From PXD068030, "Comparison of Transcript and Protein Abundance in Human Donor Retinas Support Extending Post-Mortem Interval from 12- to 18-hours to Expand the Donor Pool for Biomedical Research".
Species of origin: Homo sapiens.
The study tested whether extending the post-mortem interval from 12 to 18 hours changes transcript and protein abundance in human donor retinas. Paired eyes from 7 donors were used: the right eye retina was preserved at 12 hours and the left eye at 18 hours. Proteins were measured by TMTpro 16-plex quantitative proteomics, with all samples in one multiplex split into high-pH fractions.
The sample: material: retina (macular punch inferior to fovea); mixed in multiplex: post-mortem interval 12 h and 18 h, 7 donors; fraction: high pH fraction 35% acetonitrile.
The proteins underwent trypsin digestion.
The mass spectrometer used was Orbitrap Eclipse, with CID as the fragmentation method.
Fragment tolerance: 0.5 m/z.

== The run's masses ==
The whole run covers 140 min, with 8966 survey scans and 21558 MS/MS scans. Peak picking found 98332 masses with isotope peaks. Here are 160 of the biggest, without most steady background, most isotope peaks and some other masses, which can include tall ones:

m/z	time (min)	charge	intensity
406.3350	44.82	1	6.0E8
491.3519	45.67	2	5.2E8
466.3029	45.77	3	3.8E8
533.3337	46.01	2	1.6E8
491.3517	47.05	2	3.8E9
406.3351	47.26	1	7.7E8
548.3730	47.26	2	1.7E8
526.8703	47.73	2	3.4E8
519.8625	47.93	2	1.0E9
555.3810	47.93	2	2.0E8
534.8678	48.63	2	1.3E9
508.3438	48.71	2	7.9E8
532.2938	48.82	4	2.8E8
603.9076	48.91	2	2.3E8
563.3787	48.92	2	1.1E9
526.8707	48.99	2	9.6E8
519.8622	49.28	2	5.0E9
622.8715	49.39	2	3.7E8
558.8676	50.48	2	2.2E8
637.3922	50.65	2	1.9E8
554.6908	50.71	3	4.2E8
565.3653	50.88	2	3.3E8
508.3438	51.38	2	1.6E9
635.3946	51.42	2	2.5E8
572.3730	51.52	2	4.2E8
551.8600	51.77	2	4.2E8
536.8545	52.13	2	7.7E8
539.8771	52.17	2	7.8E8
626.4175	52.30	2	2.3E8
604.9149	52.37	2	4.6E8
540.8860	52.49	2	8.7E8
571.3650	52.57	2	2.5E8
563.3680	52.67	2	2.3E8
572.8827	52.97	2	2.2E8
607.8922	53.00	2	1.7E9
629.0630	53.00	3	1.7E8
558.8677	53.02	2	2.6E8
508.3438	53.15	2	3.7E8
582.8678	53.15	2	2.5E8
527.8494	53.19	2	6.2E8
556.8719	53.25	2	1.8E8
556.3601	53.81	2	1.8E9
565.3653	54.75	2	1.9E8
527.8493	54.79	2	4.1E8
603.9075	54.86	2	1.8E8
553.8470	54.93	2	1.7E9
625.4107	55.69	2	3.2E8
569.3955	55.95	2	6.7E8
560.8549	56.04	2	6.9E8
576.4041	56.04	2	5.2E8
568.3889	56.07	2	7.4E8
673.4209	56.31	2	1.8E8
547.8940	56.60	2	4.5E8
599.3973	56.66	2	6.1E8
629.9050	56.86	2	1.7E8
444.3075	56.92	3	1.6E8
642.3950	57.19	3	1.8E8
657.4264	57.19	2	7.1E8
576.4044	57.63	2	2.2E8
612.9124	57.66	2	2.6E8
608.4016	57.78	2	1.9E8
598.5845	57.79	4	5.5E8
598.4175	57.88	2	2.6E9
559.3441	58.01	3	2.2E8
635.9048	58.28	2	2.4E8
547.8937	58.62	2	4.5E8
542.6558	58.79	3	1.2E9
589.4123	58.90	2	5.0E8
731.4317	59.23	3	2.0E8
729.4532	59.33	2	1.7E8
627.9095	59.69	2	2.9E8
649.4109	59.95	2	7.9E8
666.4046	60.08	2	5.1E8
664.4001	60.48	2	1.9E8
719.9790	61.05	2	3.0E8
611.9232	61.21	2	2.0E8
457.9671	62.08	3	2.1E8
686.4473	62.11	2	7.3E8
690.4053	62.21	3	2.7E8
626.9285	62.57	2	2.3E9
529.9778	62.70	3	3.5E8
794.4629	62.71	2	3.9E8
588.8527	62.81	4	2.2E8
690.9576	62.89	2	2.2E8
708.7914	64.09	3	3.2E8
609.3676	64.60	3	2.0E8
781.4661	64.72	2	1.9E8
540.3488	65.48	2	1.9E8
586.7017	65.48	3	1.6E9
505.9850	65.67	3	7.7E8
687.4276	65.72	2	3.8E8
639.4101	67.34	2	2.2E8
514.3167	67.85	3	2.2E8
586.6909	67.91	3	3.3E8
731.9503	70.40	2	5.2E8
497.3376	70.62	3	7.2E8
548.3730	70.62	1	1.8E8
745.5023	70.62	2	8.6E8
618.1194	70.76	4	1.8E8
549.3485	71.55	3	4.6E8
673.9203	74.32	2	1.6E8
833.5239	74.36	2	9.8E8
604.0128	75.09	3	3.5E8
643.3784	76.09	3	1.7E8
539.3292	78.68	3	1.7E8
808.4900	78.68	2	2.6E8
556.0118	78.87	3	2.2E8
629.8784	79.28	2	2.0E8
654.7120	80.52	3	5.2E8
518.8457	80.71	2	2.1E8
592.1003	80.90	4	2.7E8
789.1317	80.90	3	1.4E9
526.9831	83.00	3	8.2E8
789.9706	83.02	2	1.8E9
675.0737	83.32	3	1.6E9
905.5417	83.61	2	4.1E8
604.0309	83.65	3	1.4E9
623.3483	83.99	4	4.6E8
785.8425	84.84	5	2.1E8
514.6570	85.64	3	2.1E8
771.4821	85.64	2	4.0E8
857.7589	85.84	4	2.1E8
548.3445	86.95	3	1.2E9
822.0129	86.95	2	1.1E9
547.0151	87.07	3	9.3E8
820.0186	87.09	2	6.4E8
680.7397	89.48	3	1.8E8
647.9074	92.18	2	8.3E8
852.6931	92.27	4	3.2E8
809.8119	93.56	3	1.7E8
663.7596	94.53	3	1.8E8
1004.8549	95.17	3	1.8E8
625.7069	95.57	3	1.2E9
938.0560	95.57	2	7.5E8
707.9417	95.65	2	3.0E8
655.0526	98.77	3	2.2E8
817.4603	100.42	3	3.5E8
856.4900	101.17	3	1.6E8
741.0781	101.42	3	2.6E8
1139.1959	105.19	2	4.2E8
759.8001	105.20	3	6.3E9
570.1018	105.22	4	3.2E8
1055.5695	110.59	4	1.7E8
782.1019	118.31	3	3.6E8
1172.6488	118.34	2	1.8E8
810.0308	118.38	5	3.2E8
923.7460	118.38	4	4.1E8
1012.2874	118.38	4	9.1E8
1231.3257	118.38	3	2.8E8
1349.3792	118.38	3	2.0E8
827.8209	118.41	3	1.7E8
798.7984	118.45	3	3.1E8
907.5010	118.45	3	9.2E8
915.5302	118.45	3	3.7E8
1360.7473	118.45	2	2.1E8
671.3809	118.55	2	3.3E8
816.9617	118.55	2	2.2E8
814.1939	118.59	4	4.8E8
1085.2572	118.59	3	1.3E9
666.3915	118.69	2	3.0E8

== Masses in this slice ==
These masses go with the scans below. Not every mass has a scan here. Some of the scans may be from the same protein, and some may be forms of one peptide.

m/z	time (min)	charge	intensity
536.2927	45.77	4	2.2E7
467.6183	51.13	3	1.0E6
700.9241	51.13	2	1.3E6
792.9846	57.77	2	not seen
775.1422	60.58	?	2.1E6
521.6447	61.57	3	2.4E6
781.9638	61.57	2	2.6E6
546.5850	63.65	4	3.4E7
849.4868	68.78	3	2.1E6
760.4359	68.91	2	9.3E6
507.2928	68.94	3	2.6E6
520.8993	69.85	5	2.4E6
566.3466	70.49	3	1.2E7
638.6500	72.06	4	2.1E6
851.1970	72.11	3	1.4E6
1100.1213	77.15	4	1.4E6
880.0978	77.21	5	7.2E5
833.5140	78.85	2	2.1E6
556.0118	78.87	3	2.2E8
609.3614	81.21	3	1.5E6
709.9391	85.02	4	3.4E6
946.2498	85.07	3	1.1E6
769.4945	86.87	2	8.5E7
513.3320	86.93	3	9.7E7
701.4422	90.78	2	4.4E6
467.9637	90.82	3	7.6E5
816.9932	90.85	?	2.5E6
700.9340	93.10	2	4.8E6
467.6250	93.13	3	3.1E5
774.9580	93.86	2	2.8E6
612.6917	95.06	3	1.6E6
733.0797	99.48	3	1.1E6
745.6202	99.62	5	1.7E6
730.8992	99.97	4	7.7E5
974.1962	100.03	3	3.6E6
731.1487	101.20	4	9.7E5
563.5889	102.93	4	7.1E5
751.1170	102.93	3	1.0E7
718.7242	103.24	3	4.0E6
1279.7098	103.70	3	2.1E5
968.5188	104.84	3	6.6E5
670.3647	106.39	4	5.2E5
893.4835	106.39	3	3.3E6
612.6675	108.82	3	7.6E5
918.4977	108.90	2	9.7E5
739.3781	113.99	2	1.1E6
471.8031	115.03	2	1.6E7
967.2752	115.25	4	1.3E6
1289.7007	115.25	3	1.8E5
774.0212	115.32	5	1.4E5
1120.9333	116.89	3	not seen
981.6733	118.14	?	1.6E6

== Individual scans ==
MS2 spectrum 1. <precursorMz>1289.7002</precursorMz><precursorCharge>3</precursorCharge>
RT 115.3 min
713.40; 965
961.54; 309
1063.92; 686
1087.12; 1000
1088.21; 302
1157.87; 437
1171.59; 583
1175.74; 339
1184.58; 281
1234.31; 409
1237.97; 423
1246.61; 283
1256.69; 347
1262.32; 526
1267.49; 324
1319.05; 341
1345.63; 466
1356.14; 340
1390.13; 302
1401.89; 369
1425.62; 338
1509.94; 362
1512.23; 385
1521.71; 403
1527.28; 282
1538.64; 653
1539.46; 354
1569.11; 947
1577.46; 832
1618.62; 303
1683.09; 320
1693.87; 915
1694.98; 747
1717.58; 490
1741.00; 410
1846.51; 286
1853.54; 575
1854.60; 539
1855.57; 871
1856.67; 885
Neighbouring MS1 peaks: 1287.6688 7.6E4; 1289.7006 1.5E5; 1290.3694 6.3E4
Ion assignments: y7 (713.40), y11 (1171.59), y16 (1693.87), y17²⁺ (1063.92), y25²⁺ (1538.64), b6 (961.54), b10 (1425.62), b12 (1741.00), b13²⁺ (1087.12), b22²⁺ (1577.46), b28²⁺ (1846.51), y14 or y24²⁺ (1509.94), y16+i (1694.98)
Peptide call: [TMTpro]-ELLMGIFEMGWEK[TMTpro]PSPIQEESIPIALSGR via the M+1 peak
Conf.: strong

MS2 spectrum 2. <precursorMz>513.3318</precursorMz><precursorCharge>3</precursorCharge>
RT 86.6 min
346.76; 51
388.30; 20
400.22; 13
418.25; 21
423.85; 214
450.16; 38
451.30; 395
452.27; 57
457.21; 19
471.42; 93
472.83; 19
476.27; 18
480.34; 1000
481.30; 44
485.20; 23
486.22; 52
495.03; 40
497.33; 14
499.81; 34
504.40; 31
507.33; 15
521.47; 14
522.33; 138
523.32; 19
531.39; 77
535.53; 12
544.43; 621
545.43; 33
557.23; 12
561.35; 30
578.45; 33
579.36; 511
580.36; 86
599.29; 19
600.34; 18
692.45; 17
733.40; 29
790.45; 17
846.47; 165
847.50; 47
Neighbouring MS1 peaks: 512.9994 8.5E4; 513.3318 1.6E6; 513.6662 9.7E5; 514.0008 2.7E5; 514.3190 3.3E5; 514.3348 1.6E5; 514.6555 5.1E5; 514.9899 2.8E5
Ion assignments: y1 (451.30), y2 (522.33), y3 (579.36), y4 (692.45), y4²⁺ (346.76), b1 (418.25), b2 (531.39), b4 (733.40), b5 (846.47), b5²⁺ (423.85), b6²⁺ (480.34), b8²⁺ (544.43), b6-H2O²⁺ (471.42), b7-H2O²⁺ (499.81), y1+i (452.27), y2+i (523.32), y3+i (580.36), b5+i (847.50)
Peptide call: [TMTpro]-LISDLLGAK[TMTpro]
Conf.: very strong

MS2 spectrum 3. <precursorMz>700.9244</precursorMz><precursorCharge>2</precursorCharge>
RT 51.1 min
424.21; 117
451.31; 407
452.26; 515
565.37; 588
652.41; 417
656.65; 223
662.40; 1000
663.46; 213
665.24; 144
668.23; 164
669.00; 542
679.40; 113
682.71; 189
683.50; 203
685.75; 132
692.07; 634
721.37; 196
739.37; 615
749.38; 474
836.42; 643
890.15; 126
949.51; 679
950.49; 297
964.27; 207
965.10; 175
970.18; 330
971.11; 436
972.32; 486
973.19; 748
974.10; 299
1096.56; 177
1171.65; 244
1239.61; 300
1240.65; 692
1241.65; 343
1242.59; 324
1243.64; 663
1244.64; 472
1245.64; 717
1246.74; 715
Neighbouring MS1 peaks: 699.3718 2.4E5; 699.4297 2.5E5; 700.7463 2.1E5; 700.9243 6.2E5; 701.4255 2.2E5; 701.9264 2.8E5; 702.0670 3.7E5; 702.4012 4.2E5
Ion assignments: y1 (451.31), y3 (662.40), y4 (749.38), y5 (836.42), y6 (949.51), b1 (452.26), b3 (652.41), b4 (739.37), b4-H2O (721.37), a1 (424.21), y2 or b2 (565.37), prec-H2O²⁺ (692.07), y3+i (663.46)
Peptide call: [TMTpro]-FLSSPNK[TMTpro]
Conf.: very strong

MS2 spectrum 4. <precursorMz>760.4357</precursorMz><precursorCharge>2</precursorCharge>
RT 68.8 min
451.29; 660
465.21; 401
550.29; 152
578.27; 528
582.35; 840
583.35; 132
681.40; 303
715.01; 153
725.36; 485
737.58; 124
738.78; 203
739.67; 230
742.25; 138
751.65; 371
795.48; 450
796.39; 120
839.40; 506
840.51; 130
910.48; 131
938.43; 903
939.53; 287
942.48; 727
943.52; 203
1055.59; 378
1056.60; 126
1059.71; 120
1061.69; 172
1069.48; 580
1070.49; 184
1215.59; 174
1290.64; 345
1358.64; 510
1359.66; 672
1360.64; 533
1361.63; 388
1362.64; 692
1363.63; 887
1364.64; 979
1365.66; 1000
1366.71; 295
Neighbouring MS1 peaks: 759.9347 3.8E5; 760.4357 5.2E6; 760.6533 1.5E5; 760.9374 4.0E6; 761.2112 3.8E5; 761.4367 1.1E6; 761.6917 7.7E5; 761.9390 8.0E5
Ion assignments: y1 (451.29), y2 (582.35), y3 (681.40), y4 (795.48), y5 (942.48), y6 (1055.59), b1 (465.21), b2 (578.27), b3 (725.36), b4 (839.40), b5 (938.43), b6 (1069.48), a2 (550.29), a5 (910.48), prec-H2O²⁺ (751.65), y2+i (583.35), y4+i (796.39), b4+i (840.51), b5+i (939.53), y5+i (943.52), y6+i (1056.60), b6+i (1070.49)
Peptide call: [TMTpro]-C[Carbamidomethyl]IFNVMK[TMTpro]
Conf.: very strong

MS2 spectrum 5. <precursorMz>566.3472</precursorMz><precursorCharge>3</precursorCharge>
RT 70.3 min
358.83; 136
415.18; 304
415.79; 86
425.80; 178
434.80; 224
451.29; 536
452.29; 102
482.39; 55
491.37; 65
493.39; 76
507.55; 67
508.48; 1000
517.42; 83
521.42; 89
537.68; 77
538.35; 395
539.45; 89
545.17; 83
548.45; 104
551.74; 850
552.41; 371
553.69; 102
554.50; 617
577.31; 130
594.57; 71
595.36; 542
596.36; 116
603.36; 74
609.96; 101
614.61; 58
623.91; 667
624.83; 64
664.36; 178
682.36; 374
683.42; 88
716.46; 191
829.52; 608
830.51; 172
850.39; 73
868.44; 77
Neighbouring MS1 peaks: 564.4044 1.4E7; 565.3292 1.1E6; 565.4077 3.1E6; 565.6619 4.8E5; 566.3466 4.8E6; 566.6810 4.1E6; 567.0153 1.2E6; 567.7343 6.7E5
Ion assignments: y1 (451.29), y2 (538.35), y3 (595.36), y4 (682.36), y5 (868.44), y5²⁺ (434.80), y6²⁺ (491.37), b3 (603.36), b4 (716.46), b4²⁺ (358.83), b5 (829.52), b5²⁺ (415.18), b6²⁺ (508.48), b7²⁺ (551.74), b9²⁺ (623.91), y3-H2O (577.31), y4-H2O (664.36), y5-H2O (850.39), y5-H2O²⁺ (425.80), y6-H2O²⁺ (482.39), y1+i (452.29), y2+i (539.45), y3+i (596.36), y4+i (683.42), b5+i (830.51)
Peptide call: [TMTpro]-GQILLWSGSK[TMTpro]
Conf.: very strong

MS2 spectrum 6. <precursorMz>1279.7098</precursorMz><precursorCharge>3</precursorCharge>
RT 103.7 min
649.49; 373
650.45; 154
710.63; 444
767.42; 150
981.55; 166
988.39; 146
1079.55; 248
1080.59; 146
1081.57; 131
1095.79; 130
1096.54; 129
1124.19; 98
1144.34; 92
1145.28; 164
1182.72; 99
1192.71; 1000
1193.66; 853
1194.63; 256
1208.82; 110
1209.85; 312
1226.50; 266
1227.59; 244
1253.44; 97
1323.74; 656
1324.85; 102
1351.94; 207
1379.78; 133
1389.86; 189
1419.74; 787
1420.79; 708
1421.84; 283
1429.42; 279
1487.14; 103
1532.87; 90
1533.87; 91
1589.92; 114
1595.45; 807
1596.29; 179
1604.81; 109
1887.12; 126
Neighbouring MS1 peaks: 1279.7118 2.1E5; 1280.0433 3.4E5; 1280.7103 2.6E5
Ion assignments: y3 (649.49), y6 (981.55), y7 (1080.59), y8 (1194.63), y11 (1419.74), y11²⁺ (710.63), y12 (1532.87), y12²⁺ (767.42), y27²⁺ (1429.42), b8 (1079.55), b9 (1192.71), b14 (1589.92), b23²⁺ (1209.85), y22-H2O²⁺ (1208.82), b22-H2O²⁺ (1144.34), y17²⁺ or b18²⁺ (988.39), y3+i (650.45), b9+i (1193.66), y11+i (1420.79), y12+i (1533.87)
Peptide call: [TMTpro]-DVGFGSLVIPGGSVASNLATSALPAGNVFNAPTK[TMTpro]
Conf.: strong

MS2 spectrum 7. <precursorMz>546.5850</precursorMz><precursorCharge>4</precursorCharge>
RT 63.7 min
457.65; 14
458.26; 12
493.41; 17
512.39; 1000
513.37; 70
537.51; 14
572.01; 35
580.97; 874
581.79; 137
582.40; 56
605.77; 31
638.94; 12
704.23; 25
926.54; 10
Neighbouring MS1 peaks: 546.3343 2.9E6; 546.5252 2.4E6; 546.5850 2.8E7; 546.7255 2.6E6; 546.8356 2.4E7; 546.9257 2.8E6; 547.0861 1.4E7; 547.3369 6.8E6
Ion assignments: y7²⁺ (580.97), b6 (926.54), b7²⁺ (512.39), y7-H2O²⁺ (572.01)
Peptide call: [TMTpro]-VISPPQPSPQK[TMTpro]QIR
Conf.: weak

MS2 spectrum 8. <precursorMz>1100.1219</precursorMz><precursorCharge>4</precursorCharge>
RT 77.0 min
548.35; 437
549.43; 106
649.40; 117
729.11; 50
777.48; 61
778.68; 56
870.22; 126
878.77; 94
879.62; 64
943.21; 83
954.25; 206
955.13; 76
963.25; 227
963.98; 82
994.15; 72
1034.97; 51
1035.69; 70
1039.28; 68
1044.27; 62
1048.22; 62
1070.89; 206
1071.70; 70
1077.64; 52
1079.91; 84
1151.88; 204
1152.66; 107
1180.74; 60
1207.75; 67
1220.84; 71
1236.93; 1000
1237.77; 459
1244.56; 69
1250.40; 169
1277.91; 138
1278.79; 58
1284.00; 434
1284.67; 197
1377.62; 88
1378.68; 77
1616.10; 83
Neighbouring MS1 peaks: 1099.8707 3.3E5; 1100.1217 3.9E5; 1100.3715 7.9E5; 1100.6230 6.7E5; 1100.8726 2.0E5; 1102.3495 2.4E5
Ion assignments: y2 (548.35), y3 (649.40), y5 (777.48), y17²⁺ (963.25), y19²⁺ (1048.22), b14²⁺ (943.21), b16²⁺ (1044.27), b17²⁺ (1079.91), b19²⁺ (1151.88), b21²⁺ (1236.93), y11-NH3 (1377.62), y19-H2O²⁺ (1039.28), b12-H2O²⁺ (870.22), y6 or b12²⁺ (878.77), y2+i (549.43), y11-NH3+i (1378.68)
Peptide call: [TMTpro]-K[TMTpro]PPPGSLAVTTVGATTAGSGLPTGSTSNIFAATGATPK[TMTpro] via the M+1 peak
Conf.: strong

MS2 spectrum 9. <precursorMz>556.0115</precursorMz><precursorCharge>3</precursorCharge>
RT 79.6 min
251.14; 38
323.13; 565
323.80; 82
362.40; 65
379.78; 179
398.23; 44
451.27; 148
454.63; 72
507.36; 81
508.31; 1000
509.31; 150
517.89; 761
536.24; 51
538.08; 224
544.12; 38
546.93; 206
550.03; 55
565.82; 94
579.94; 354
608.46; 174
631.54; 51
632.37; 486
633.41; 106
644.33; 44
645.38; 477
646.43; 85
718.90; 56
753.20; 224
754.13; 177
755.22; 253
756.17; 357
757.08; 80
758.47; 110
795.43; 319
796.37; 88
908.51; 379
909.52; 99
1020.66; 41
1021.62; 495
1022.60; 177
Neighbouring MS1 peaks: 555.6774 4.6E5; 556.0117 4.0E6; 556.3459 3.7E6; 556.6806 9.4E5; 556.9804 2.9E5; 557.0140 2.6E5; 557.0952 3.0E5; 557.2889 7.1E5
Ion assignments: y1 (451.27), y2 (508.31), y3 (645.38), y3²⁺ (323.13), y4 (758.47), y4²⁺ (379.78), y6²⁺ (517.89), b3 (632.37), b4 (795.43), b4²⁺ (398.23), b5 (908.51), b5²⁺ (454.63), b6 (1021.62), b7²⁺ (579.94), b8²⁺ (608.46), prec-H2O³⁺ (550.03), y2+i (509.31), b3+i (633.41), y3+i (646.43), b4+i (796.37), b5+i (909.52), b6+i (1022.60)
Peptide call: [TMTpro]-VIDYILHGK[TMTpro]
Conf.: very strong

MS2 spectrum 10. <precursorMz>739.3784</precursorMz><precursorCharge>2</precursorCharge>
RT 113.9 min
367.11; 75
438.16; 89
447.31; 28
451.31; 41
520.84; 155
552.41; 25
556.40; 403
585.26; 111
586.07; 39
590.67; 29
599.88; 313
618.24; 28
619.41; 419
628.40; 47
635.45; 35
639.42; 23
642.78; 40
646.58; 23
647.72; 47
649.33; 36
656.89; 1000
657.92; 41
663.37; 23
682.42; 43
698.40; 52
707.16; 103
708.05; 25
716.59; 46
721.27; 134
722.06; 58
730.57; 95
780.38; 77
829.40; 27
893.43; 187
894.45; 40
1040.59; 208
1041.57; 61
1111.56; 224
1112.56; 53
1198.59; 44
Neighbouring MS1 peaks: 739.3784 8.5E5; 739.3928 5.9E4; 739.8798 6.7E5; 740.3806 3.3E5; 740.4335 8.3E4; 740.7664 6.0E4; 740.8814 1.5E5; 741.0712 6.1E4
Ion assignments: y4 (367.11), y5 (438.16), y6 (585.26), y7 (698.40), y8 (829.40), b3 (649.33), b4 (780.38), b5 (893.43), b6 (1040.59), b7 (1111.56), b8 (1198.59), prec-H2O²⁺ (730.57), y6+i (586.07), b5+i (894.45), b6+i (1041.57), b7+i (1112.56)
Peptide call: [TMTpro]-SWAMLFASGGF
Conf.: very strong

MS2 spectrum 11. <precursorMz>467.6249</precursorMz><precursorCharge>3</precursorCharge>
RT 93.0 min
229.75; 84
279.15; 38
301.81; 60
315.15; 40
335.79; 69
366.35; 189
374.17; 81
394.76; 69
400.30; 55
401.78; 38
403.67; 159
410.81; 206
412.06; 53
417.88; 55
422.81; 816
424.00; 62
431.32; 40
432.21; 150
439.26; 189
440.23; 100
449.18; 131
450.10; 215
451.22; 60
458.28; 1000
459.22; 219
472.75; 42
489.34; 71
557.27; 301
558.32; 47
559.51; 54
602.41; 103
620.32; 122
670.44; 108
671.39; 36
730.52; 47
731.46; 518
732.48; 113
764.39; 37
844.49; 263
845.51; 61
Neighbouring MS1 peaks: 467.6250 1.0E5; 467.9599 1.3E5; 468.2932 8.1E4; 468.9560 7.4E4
Ion assignments: y3 (458.28), y3²⁺ (229.75), y4 (557.27), y4²⁺ (279.15), y5 (670.44), y5²⁺ (335.79), y6²⁺ (400.30), b2 (489.34), b3 (602.41), b4 (731.46), b4²⁺ (366.35), b5 (844.49), b5²⁺ (422.81), y3+i (459.22), y4+i (558.32), y5+i (671.39), b4+i (732.48), b5+i (845.51)
Peptide call: [TMTpro]-ALLELVPWR
Conf.: very strong

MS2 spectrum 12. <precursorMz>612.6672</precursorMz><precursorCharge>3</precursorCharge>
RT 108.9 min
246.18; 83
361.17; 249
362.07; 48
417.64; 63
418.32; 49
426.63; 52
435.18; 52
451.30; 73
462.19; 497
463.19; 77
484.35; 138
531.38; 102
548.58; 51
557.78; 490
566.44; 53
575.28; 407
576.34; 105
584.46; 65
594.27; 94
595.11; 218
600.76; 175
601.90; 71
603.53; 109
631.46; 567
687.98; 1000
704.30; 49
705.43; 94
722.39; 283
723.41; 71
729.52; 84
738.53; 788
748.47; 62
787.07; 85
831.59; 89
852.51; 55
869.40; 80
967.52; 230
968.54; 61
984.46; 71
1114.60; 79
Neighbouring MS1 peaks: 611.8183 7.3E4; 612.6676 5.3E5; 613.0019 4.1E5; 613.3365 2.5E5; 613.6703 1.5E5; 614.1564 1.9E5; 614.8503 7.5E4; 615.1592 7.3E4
Ion assignments: y2 (246.18), y3 (361.17), y4 (462.19), y5 (575.28), y6 (722.39), y7 (869.40), y7²⁺ (435.18), y8 (984.46), y9²⁺ (566.44), b1 (418.32), b2 (531.38), b4 (705.43), b5 (852.51), b6 (967.52), b7 (1114.60), b7²⁺ (557.78), b8²⁺ (631.46), b9²⁺ (687.98), b10²⁺ (738.53), b12²⁺ (831.59), y6-H2O (704.30), y10-H2O²⁺ (600.76), b10-H2O²⁺ (729.52), b11-H2O²⁺ (787.07), y3+i (362.07), y4+i (463.19), y5+i (576.34), y6+i (723.41), b6+i (968.54)
Peptide call: [TMTpro]-LLSSFDFFLTDAR
Conf.: very strong

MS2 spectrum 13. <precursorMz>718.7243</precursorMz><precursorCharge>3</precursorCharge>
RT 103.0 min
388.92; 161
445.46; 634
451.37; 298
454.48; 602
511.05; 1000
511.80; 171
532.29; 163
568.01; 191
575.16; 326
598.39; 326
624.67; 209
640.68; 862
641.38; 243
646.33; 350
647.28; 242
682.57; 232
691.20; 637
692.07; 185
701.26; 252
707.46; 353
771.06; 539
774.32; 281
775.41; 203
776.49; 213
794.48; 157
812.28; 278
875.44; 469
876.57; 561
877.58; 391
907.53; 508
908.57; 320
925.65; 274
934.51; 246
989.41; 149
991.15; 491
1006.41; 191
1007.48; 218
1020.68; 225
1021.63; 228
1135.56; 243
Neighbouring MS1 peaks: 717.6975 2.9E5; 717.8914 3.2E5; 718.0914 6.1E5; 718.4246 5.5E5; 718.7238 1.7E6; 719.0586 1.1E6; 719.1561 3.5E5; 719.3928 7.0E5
Ion assignments: y4 (532.29), y5 (646.33), y6 (774.32), y7 (875.44), y8 (1006.41), y9²⁺ (568.01), y10²⁺ (624.67), b4 (794.48), b5 (907.53), b6 (1020.68), b7²⁺ (575.16), b8²⁺ (640.68), b9²⁺ (691.20), b11²⁺ (812.28), b12²⁺ (876.57), y8-NH3 (989.41), b4-H2O (776.49), b5+i (908.57)
Peptide call: [TMTpro]-LFQTIIQMTQNEDLR
Conf.: very strong

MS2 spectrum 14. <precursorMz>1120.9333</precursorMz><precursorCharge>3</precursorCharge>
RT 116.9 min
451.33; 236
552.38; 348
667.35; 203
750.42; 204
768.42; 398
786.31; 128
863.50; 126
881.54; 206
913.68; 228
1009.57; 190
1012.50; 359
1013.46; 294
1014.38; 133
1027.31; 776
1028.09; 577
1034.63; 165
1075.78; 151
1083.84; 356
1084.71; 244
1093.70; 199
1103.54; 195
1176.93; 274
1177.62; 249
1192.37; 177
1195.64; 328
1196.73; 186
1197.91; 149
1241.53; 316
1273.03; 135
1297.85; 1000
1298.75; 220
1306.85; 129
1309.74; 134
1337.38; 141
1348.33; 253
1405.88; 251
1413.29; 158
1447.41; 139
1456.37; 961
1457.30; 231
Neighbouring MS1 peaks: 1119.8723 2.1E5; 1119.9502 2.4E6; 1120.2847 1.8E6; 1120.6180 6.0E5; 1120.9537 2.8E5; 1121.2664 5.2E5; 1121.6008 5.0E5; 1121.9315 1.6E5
Ion assignments: y1 (451.33), y2 (552.38), y3 (667.35), y4 (768.42), y5 (881.54), y6 (1009.57), y7 (1195.64), b4 (786.31), b6 (1012.50), b14²⁺ (913.68), b16²⁺ (1027.31), b17²⁺ (1083.84), b18²⁺ (1176.93), y4-H2O (750.42), y5-H2O (863.50), y7-H2O (1177.62), b6+i (1013.46), y7+i (1196.73)
Peptide call: [TMTpro]-C[Carbamidomethyl]SFSPEPGFSLAQLNLIWQLTDTK[TMTpro]
Conf.: strong

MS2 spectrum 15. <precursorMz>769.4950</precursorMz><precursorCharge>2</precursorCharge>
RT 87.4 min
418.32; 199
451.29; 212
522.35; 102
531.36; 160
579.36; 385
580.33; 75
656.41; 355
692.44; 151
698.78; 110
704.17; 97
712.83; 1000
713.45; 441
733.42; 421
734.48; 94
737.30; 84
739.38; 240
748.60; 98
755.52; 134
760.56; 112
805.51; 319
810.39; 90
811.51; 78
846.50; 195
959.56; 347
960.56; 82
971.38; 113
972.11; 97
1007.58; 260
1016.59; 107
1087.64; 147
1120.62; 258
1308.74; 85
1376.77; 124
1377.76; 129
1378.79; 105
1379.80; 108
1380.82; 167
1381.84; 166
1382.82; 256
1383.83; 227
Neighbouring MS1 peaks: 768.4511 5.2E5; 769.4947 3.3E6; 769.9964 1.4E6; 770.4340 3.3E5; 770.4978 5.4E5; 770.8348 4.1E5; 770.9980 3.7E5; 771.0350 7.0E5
The same neutral mass as scan 2, at another charge. The peaks in common include that scan's b1, b2, b4, b5, y1, y2, y3 and y4.
Ion assignments: y1 (451.29), y2 (522.35), y3 (579.36), y4 (692.44), y5 (805.51), y7 (1007.58), y8 (1120.62), b1 (418.32), b2 (531.36), b4 (733.42), b5 (846.50), b6 (959.56), b7 (1016.59), b8 (1087.64), prec-H2O²⁺ (760.56), y3+i (580.33), b4+i (734.48), b6+i (960.56)
Peptide call: [TMTpro]-LISDLLGAK[TMTpro]
Conf.: very strong

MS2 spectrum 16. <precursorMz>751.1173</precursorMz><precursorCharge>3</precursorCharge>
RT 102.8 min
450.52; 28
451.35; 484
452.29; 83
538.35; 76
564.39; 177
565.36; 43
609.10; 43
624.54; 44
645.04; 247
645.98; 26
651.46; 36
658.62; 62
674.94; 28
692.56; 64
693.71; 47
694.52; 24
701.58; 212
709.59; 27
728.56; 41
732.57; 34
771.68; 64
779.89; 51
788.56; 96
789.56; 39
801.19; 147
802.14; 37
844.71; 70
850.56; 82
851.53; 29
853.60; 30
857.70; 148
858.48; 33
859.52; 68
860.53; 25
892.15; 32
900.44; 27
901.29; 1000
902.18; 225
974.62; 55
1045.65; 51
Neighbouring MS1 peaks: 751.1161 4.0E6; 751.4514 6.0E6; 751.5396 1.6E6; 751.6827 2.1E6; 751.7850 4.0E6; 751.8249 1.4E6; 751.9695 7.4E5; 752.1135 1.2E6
Ion assignments: y1 (451.35), y2 (564.39), y5 (850.56), b5 (788.56), b6 (859.52), b7 (1045.65), b9²⁺ (645.04), b10²⁺ (701.58), b14²⁺ (901.29), y1+i (452.29), y2+i (565.36), b5+i (789.56), y5+i (851.53), b6+i (860.53)
Peptide call: [TMTpro]-TILGVAWNEITGQIK[TMTpro]
Conf.: very strong

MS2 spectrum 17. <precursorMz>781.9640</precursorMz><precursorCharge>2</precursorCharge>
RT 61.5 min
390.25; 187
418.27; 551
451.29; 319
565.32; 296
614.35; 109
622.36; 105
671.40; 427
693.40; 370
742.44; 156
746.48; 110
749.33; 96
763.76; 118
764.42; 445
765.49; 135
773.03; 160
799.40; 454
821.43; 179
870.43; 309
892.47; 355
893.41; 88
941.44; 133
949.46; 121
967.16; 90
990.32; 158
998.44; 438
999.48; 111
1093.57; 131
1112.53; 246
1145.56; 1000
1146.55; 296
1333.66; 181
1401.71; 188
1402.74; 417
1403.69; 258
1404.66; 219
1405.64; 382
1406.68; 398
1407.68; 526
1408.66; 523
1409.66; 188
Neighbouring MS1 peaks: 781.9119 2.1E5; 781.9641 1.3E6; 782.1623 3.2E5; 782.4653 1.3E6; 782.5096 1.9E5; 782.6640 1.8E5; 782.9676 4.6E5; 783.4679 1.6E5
Ion assignments: y1 (451.29), y2 (614.35), y3 (671.40), y4 (742.44), y5 (799.40), y6 (870.43), y7 (941.44), y8 (998.44), y9 (1145.56), b1 (418.27), b2 (565.32), b3 (622.36), b4 (693.40), b5 (764.42), b6 (821.43), b7 (892.47), b8 (949.46), b9 (1112.53), b5-H2O (746.48), a1 (390.25), prec-H2O²⁺ (773.03), b5+i (765.49), b7+i (893.41), y8+i (999.48), y9+i (1146.55)
Peptide call: [TMTpro]-IFGAAGAGYK[TMTpro]
Conf.: very strong

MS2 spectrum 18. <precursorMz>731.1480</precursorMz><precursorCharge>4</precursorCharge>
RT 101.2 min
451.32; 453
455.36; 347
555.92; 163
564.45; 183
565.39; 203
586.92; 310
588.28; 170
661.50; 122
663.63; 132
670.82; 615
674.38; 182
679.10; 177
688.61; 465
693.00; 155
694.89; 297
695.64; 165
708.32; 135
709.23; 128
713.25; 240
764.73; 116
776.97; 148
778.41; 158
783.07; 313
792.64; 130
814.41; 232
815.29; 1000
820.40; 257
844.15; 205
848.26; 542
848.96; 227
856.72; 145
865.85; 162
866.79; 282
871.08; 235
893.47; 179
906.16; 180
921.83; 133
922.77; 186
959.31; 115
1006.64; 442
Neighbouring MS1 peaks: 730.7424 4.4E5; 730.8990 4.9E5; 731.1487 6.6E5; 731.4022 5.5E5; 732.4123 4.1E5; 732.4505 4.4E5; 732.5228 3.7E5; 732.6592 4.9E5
Ion assignments: y1 (451.32), y2 (565.39), y7²⁺ (555.92), y9²⁺ (679.10), y11²⁺ (792.64), y12²⁺ (865.85), b5 (820.40), b12²⁺ (783.07), b13²⁺ (856.72), b14²⁺ (906.16)
Peptide call: [TMTpro]-VEGTEPTTAFNLFVGNLNFNK[TMTpro] via the M+1 peak
Conf.: very weak

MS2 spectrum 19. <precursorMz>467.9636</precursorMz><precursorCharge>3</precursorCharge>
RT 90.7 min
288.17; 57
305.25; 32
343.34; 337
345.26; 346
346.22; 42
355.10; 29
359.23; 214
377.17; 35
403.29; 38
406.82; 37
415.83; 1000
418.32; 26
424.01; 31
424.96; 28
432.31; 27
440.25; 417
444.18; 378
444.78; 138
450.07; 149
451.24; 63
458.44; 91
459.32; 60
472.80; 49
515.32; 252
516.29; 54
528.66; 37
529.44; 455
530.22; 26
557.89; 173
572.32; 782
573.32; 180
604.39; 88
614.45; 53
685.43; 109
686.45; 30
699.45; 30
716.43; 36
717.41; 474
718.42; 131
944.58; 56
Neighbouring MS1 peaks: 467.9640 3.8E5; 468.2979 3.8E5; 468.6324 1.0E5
Ion assignments: y2 (288.17), y3 (345.26), y4 (458.44), y5 (515.32), y6 (572.32), y7 (685.43), y7²⁺ (343.34), b1 (418.32), b3 (604.39), b4 (717.41), b4²⁺ (359.23), b5²⁺ (415.83), b6²⁺ (444.18), b7 (944.58), b7²⁺ (472.80), b8²⁺ (529.44), b9²⁺ (557.89), b10²⁺ (614.45), y4-H2O (440.25), b4-H2O (699.45), b5-H2O²⁺ (406.82), y5+i (516.29), y6+i (573.32), y7+i (686.45), b4+i (718.42)
Peptide call: [TMTpro]-LEGILGGLGLR
Conf.: very strong

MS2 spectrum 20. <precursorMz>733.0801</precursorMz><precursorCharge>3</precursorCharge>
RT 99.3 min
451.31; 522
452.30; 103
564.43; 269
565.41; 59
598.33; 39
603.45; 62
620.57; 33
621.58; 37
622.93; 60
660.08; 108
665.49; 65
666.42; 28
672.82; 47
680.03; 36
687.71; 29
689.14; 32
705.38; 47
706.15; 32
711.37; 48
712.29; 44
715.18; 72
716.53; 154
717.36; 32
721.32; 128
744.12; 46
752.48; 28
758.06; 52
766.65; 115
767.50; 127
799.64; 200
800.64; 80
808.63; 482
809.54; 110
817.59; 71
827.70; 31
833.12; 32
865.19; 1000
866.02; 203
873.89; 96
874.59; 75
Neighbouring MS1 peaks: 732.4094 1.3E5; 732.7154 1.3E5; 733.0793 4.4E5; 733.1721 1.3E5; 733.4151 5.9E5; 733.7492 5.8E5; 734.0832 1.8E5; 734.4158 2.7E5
Ion assignments: y1 (451.31), y2 (564.43), y3 (665.49), y4 (766.65), b8²⁺ (660.08), b9²⁺ (716.53), b11-H2O²⁺ (808.63), b12-H2O²⁺ (865.19), b12²⁺ or y12²⁺ (873.89), y2+i (565.41), y3+i (666.42)
Peptide call: [TMTpro]-FWYDM[Oxidation]AALLTTIK[TMTpro]
Conf.: strong

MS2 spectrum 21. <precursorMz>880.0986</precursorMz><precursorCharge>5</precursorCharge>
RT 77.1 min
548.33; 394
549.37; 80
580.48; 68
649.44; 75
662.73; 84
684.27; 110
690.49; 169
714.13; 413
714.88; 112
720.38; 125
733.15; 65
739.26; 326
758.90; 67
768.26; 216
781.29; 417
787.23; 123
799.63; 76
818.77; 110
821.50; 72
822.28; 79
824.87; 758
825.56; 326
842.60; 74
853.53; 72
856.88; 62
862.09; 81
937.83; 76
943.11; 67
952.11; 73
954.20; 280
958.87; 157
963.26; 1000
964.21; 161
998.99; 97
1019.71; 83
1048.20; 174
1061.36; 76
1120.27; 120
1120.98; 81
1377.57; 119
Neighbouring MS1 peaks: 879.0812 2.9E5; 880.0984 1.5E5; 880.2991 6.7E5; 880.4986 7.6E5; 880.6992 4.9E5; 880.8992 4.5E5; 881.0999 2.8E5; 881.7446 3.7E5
Ion assignments: no ion series assigned
Peptide call: no confident match

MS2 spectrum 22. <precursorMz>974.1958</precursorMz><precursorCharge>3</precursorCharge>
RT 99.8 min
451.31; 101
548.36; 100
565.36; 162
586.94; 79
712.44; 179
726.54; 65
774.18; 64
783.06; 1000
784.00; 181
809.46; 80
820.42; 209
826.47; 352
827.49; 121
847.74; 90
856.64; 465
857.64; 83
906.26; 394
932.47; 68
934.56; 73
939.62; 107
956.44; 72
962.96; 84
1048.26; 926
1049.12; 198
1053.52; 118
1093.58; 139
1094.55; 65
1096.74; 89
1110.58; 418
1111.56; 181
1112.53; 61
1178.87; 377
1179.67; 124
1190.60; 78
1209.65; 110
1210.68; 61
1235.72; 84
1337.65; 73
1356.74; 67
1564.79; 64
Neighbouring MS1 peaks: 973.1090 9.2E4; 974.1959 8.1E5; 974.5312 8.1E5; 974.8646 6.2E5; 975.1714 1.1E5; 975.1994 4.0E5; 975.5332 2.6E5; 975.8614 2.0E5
Ion assignments: y1 (451.31), y2 (565.36), y3 (712.44), y4 (826.47), y5 (939.62), y6 (1053.52), y7 (1110.58), y8 (1209.65), y9 (1356.74), b5 (820.42), b9 (1190.60), b10 (1337.65), b12 (1564.79), b12²⁺ (783.06), b13²⁺ (856.64), b14²⁺ (906.26), b15²⁺ (934.56), b17²⁺ (1048.26), b19²⁺ (1178.87), b20²⁺ (1235.72), y2-NH3 (548.36), y4-NH3 (809.46), y7-NH3 (1093.58), b12-H2O²⁺ (774.18), y4+i (827.49), y7-NH3+i (1094.55), y7+i (1111.56), y8+i (1210.68)
Peptide call: [TMTpro]-VEGTEPTTAFNLFVGNLNFNK[TMTpro]
Conf.: very strong

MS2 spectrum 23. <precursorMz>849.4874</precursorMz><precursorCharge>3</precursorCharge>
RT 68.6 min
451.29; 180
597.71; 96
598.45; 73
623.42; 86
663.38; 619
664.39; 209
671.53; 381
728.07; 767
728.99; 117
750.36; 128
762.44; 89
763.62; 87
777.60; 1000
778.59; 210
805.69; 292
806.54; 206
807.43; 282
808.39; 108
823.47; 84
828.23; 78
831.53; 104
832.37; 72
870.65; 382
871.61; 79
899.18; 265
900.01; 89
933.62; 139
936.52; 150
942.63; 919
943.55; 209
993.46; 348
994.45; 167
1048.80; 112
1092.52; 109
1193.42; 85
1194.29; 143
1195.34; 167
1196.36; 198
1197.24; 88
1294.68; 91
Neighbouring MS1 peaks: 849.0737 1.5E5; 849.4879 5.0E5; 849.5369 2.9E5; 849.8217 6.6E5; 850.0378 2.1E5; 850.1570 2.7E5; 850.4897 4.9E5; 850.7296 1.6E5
Ion assignments: y1 (451.29), y3 (663.38), y4 (750.36), y5 (807.43), y6 (936.52), y7 (993.46), y8 (1092.52), b7²⁺ (671.53), b8²⁺ (728.07), b9²⁺ (777.60), b11²⁺ (870.65), b12²⁺ (899.18), b13²⁺ (942.63), b15²⁺ (1048.80), b13-H2O²⁺ (933.62), y3+i (664.39), y5+i (808.39), y7+i (994.45)
Peptide call: [TMTpro]-K[TMTpro]SPAAMFLVGEGSPDK[TMTpro]
Conf.: very strong

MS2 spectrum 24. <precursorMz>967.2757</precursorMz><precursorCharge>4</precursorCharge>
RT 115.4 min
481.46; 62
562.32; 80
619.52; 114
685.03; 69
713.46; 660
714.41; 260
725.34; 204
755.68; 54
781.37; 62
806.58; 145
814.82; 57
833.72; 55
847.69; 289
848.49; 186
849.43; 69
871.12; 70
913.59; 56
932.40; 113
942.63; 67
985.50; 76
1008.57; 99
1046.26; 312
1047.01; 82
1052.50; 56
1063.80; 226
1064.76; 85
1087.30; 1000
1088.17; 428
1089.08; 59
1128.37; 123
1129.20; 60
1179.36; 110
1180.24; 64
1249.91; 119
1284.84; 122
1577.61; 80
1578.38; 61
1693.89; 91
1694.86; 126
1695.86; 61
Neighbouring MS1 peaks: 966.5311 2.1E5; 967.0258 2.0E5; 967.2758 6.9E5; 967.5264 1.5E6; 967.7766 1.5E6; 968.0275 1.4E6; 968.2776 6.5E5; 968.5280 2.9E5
Ion assignments: y7 (713.46), y9 (913.59), y14²⁺ (755.68), y16 (1693.89), y16²⁺ (847.69), y17²⁺ (1063.80), y18²⁺ (1128.37), y19³⁺ (814.82), y20²⁺ (1249.91), y20³⁺ (833.72), b6²⁺ (481.46), b8²⁺ (619.52), b9²⁺ (685.03), b11²⁺ (806.58), b13²⁺ (1087.30), b15²⁺ (1179.36), b22²⁺ (1577.61), y7+i (714.41)
Peptide call: [TMTpro]-ELLMGIFEMGWEK[TMTpro]PSPIQEESIPIALSGR
Conf.: strong

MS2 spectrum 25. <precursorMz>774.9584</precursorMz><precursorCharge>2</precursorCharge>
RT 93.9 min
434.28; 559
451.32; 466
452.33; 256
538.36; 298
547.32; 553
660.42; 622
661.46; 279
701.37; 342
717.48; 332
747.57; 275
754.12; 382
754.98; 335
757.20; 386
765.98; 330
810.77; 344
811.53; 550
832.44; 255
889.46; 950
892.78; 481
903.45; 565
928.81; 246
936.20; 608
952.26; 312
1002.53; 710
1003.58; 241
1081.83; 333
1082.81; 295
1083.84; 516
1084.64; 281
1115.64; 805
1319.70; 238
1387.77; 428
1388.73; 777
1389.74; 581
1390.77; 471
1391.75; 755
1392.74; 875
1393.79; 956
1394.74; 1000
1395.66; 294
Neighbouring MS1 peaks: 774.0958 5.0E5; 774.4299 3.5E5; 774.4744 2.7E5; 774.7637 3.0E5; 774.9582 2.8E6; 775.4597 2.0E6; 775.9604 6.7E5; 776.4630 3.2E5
Ion assignments: y7 (832.44), y8 (889.46), y9 (1002.53), y10 (1115.64), b1 (434.28), b3 (660.42), b4 (717.48), b5 (903.45), y5 or b2 (547.32), prec-H2O²⁺ (765.98), b3+i (661.46), y9+i (1003.58)
Peptide call: [TMTpro]-ELLGWVSTLAR
Conf.: very strong

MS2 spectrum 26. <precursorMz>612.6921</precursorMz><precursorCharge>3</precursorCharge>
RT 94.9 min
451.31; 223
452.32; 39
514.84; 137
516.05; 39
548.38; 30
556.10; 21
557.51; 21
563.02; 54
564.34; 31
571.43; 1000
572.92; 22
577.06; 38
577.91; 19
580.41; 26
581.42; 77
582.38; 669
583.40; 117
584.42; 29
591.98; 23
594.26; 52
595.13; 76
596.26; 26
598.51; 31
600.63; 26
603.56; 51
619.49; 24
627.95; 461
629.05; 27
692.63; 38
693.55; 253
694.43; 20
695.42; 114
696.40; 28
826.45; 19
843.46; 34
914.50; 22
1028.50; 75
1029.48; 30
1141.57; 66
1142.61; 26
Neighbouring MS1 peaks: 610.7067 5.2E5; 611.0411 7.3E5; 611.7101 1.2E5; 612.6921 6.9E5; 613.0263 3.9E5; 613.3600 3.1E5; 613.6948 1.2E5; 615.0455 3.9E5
Ion assignments: y1 (451.31), y2 (582.38), y3 (695.42), b2 (581.42), b4 (843.46), b5 (914.50), b6 (1028.50), b6²⁺ (514.84), b7 (1141.57), b8²⁺ (627.95), b9²⁺ (693.55), y1+i (452.32), y2+i (583.40), b6+i (1029.48), b7+i (1142.61)
Peptide call: [TMTpro]-YLN[Deamidated]FANLIMK[TMTpro]
Conf.: very strong

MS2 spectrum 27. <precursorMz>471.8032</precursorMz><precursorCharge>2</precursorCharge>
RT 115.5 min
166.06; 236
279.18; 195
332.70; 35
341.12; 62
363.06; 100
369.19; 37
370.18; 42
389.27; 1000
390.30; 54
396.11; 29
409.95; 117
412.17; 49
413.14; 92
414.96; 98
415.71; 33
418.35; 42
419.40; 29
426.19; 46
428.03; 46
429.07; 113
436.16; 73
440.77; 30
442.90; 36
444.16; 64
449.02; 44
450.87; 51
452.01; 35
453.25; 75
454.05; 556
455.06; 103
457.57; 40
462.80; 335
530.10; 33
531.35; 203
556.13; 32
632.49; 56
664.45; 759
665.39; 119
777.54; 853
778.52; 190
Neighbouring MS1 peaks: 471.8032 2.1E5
Ion assignments: no ion series assigned
Peptide call: no confident match

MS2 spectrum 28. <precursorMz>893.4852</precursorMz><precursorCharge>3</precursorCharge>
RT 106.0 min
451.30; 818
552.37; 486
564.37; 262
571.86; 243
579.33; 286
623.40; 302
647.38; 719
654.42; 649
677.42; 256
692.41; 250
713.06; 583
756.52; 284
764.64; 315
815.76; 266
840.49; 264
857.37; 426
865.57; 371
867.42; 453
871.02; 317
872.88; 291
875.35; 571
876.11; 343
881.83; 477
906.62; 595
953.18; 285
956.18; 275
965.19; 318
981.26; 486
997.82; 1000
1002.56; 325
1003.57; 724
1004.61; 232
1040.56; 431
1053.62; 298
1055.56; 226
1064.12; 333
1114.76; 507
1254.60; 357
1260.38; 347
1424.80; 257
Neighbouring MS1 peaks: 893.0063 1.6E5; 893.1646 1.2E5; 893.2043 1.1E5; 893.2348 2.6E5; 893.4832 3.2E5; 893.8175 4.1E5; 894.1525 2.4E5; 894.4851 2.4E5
Ion assignments: y1 (451.30), y2 (552.37), y3 (623.40), y5 (867.42), y6 (1053.62), y8 (1254.60), y9²⁺ (677.42), b4 (647.38), b6 (857.37), b11 (1424.80), b11²⁺ (713.06), b12²⁺ (756.52), b14²⁺ (906.62), b17²⁺ (1064.12), b18²⁺ (1114.76), b6-NH3 (840.49), b10-H2O²⁺ (654.42)
Peptide call: [TMTpro]-SAALPIFSSFVSNWDEATK[TMTpro]
Conf.: very strong

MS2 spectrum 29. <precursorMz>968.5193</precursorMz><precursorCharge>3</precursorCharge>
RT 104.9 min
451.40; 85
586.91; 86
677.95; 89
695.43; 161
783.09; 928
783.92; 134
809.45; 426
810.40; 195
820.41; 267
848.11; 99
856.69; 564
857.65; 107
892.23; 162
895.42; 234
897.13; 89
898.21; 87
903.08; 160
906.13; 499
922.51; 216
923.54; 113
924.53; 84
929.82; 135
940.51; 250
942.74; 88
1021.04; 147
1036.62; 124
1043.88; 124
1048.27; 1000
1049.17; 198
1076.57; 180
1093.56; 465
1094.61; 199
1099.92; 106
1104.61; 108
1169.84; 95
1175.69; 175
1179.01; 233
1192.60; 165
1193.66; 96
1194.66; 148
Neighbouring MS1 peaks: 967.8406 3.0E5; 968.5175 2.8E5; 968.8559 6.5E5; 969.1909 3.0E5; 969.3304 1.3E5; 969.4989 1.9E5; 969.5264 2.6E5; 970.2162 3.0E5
Against scan 22, this peptide measures about 17.03 Da lighter. Shared peaks include scan 22's b5, b12²⁺, b13²⁺, b14²⁺, b17²⁺ and y1. Moved by the same mass: scan 22's y3 to 695.43, y4 to 809.45, y5 to 922.51, y6 to 1036.62, y7 to 1093.56.
Ion assignments: y1 (451.40), y3 (695.43), y4 (809.45), y5 (922.51), y6 (1036.62), y7 (1093.56), y8 (1192.60), b5 (820.41), b12²⁺ (783.09), b13²⁺ (856.69), b14²⁺ (906.13), b17²⁺ (1048.27), y7-NH3 (1076.57), b14-H2O²⁺ (897.13), y4+i (810.40), y5+i (923.54), y7+i (1094.61), y8+i (1193.66)
Peptide call: [TMTpro]-VEGTEPTTAFNLFVGNLNFN[Ammonia-loss]K[TMTpro]
Conf.: moderate
Could also be: [TMTpro]-VEGTEPTTAFNLFVGNLN[Ammonia-loss]FNK[TMTpro] - very weak

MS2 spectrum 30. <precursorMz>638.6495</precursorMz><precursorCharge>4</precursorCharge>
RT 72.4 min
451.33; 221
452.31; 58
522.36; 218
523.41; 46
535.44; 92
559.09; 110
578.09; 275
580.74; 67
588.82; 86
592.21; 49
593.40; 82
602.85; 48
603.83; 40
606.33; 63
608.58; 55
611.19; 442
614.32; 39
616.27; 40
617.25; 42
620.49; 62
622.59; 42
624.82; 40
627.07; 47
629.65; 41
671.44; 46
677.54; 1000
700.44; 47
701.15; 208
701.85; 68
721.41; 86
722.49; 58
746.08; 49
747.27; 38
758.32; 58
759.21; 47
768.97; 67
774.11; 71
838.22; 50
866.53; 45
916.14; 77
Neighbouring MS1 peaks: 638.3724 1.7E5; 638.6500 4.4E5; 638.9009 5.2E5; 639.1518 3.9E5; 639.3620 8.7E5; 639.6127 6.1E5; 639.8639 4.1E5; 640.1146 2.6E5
Ion assignments: y1 (451.33), y2 (522.36), y3 (593.40), y4 (721.41), b9²⁺ (746.08), b11²⁺ (838.22), b13²⁺ (916.14), y1+i (452.31), y2+i (523.41)
Peptide call: [TMTpro]-K[TMTpro]GDALVVAQLAGVQAAK[TMTpro]
Conf.: strong

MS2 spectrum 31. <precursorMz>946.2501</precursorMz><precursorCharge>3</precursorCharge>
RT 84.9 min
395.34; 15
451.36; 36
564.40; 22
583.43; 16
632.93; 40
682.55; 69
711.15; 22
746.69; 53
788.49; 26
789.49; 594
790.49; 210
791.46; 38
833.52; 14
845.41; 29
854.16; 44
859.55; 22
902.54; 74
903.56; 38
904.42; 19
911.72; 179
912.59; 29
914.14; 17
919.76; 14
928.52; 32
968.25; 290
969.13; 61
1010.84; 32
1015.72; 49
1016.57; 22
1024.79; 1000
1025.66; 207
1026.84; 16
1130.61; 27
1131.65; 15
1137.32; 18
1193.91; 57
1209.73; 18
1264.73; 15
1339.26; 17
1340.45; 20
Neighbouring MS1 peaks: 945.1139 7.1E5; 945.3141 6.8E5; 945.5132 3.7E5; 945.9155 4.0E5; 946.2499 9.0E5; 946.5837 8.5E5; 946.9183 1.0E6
Ion assignments: y1 (451.36), y2 (564.40), y4 (789.49), y5 (902.54), y6 (1015.72), y7 (1130.61), b6²⁺ (632.93), b7²⁺ (682.55), b8²⁺ (711.15), b9²⁺ (746.69), b11²⁺ (854.16), b12²⁺ (911.72), b13²⁺ (968.25), b14²⁺ (1024.79), b17²⁺ (1193.91), y4+i (790.49), y5+i (903.56), y6+i (1016.57), y7+i (1131.65)
Peptide call: [TMTpro]-DK[TMTpro]VTLVVGASQDIIPQLK[TMTpro]
Conf.: very strong

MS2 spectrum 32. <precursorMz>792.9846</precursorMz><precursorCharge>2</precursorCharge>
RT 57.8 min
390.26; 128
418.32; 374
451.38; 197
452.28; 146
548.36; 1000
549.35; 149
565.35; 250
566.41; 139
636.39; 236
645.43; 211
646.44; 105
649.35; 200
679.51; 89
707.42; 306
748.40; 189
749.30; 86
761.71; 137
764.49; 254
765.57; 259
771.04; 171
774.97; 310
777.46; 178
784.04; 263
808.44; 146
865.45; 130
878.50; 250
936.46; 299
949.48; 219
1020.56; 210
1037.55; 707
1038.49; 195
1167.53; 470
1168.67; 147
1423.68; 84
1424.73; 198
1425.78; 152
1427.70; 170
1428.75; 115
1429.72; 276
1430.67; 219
Ion assignments: y1 (451.38), y2 (548.36), y3 (649.35), y5 (777.46), y6 (878.50), y7 (949.48), y8 (1020.56), y9 (1167.53), b1 (418.32), b2 (565.35), b3 (636.39), b4 (707.42), b5 (808.44), b6 (865.45), b7 (936.46), b8 (1037.55), a1 (390.26), a4 (679.51), prec-H2O²⁺ (784.04), y2+i (549.35), b8+i (1038.49), y9+i (1168.67)
Peptide call: [TMTpro]-IFAATGATPK[TMTpro]
Conf.: very strong

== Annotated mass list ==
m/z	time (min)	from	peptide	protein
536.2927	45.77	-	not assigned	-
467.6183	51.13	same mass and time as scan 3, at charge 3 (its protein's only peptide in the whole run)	[TMTpro]-FLSSPNK[TMTpro]	KCNB2 (rests on one peptide)
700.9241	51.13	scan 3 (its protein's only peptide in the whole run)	[TMTpro]-FLSSPNK[TMTpro]	KCNB2 (rests on one peptide)
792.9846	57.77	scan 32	[TMTpro]-IFAATGATPK[TMTpro]	NBEA
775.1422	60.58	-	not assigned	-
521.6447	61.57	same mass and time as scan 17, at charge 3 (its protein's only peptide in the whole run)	[TMTpro]-IFGAAGAGYK[TMTpro]	INPP1 (rests on one peptide)
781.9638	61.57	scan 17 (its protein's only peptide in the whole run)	[TMTpro]-IFGAAGAGYK[TMTpro]	INPP1 (rests on one peptide)
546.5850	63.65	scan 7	[TMTpro]-VISPPQPSPQK[TMTpro]QIR (uncertain)	CAMSAP2, if the peptide is right
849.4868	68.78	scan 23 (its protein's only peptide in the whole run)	[TMTpro]-K[TMTpro]SPAAMFLVGEGSPDK[TMTpro]	TULP1 (rests on one peptide)
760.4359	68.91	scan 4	[TMTpro]-C[Carbamidomethyl]IFNVMK[TMTpro]	PDE6A
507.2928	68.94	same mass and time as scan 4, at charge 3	[TMTpro]-C[Carbamidomethyl]IFNVMK[TMTpro]	PDE6A
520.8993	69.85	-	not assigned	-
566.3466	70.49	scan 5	[TMTpro]-GQILLWSGSK[TMTpro]	PDE6A
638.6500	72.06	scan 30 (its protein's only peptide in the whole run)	[TMTpro]-K[TMTpro]GDALVVAQLAGVQAAK[TMTpro]	MOCS1 (rests on one peptide)
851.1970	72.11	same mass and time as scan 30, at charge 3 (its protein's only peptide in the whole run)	[TMTpro]-K[TMTpro]GDALVVAQLAGVQAAK[TMTpro]	MOCS1 (rests on one peptide)
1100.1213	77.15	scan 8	[TMTpro]-K[TMTpro]PPPGSLAVTTVGATTAGSGLPTGSTSNIFAATGATPK[TMTpro] via the M+1 peak	NBEA
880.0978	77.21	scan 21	not assigned	-
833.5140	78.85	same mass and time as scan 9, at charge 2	[TMTpro]-VIDYILHGK[TMTpro]	PDE6A
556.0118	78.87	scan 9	[TMTpro]-VIDYILHGK[TMTpro]	PDE6A
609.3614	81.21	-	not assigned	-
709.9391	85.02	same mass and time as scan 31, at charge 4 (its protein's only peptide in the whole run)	[TMTpro]-DK[TMTpro]VTLVVGASQDIIPQLK[TMTpro]	COMT (rests on one peptide)
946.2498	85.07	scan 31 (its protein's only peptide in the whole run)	[TMTpro]-DK[TMTpro]VTLVVGASQDIIPQLK[TMTpro]	COMT (rests on one peptide)
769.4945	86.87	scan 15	[TMTpro]-LISDLLGAK[TMTpro]	PDE6A
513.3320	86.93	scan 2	[TMTpro]-LISDLLGAK[TMTpro]	PDE6A
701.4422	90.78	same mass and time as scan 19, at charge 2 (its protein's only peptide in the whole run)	[TMTpro]-LEGILGGLGLR	HDHD3 (rests on one peptide)
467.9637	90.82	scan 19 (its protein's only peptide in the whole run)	[TMTpro]-LEGILGGLGLR	HDHD3 (rests on one peptide)
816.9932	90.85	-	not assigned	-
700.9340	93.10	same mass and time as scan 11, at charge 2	[TMTpro]-ALLELVPWR	MACF1 (or a close relative)
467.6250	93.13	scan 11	[TMTpro]-ALLELVPWR	MACF1 (or a close relative)
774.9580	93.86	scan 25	[TMTpro]-ELLGWVSTLAR	MACF1
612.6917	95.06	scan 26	[TMTpro]-YLN[Deamidated]FANLIMK[TMTpro]	PDE6A
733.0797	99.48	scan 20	[TMTpro]-FWYDM[Oxidation]AALLTTIK[TMTpro]	MACF1
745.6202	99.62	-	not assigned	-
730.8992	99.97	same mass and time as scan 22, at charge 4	[TMTpro]-VEGTEPTTAFNLFVGNLNFNK[TMTpro]	NCL
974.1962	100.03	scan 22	[TMTpro]-VEGTEPTTAFNLFVGNLNFNK[TMTpro]	NCL
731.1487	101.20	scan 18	[TMTpro]-VEGTEPTTAFNLFVGNLNFNK[TMTpro] via the M+1 peak (only a guess)	NCL, if the peptide is right
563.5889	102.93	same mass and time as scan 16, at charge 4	[TMTpro]-TILGVAWNEITGQIK[TMTpro]	UFSP2
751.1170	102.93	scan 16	[TMTpro]-TILGVAWNEITGQIK[TMTpro]	UFSP2
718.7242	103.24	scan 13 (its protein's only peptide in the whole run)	[TMTpro]-LFQTIIQMTQNEDLR	HACE1 (rests on one peptide)
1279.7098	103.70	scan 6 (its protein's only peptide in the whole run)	[TMTpro]-DVGFGSLVIPGGSVASNLATSALPAGNVFNAPTK[TMTpro]	SCAF8 (rests on one peptide)
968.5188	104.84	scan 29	[TMTpro]-VEGTEPTTAFNLFVGNLNFN[Ammonia-loss]K[TMTpro] (uncertain)	NCL, if the peptide is right
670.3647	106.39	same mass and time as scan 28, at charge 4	[TMTpro]-SAALPIFSSFVSNWDEATK[TMTpro]	RSL1D1
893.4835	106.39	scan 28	[TMTpro]-SAALPIFSSFVSNWDEATK[TMTpro]	RSL1D1
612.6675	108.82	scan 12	[TMTpro]-LLSSFDFFLTDAR	RSL1D1
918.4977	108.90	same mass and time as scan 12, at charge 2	[TMTpro]-LLSSFDFFLTDAR	RSL1D1
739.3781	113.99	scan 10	[TMTpro]-SWAMLFASGGF	CRYL1
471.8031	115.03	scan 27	not assigned	-
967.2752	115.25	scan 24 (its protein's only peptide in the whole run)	[TMTpro]-ELLMGIFEMGWEK[TMTpro]PSPIQEESIPIALSGR	DDX6 (rests on one peptide)
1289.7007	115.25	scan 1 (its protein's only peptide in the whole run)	[TMTpro]-ELLMGIFEMGWEK[TMTpro]PSPIQEESIPIALSGR via the M+1 peak	DDX6 (rests on one peptide)
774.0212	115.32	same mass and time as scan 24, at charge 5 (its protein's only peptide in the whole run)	[TMTpro]-ELLMGIFEMGWEK[TMTpro]PSPIQEESIPIALSGR	DDX6 (rests on one peptide)
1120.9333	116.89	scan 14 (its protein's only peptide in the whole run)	[TMTpro]-C[Carbamidomethyl]SFSPEPGFSLAQLNLIWQLTDTK[TMTpro]	CD276 (rests on one peptide)
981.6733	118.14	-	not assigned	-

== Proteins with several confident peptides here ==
- Scans 2, 4, 5, 9, 15 and 26: 5 peptides of Rod cGMP-specific 3',5'-cyclic phosphodiesterase subunit alpha (PDE6A, P16499). These scans cover residues 32-40, 77-83, 214-223, 238-247 and 318-326 of its 860 residues.
- Scans 8 and 32: 2 peptides of Neurobeachin (NBEA, Q8NFP9). These scans cover residues 1797-1834 of its 2946 residues.
- Scans 11, 20 and 25: 3 peptides of Microtubule-actin cross-linking factor 1, isoforms 1/2/3/4/5 (MACF1, Q9UPN3). These scans cover residues 1433-1443, 5628-5636 and 6009-6021 of its 7388 residues. 1 of the peptides could also come from a close relative.
- Scans 12 and 28: 2 peptides of Ribosomal L1 domain-containing protein 1 (RSL1D1, O76021). These scans cover residues 148-160 and 258-276 of its 490 residues.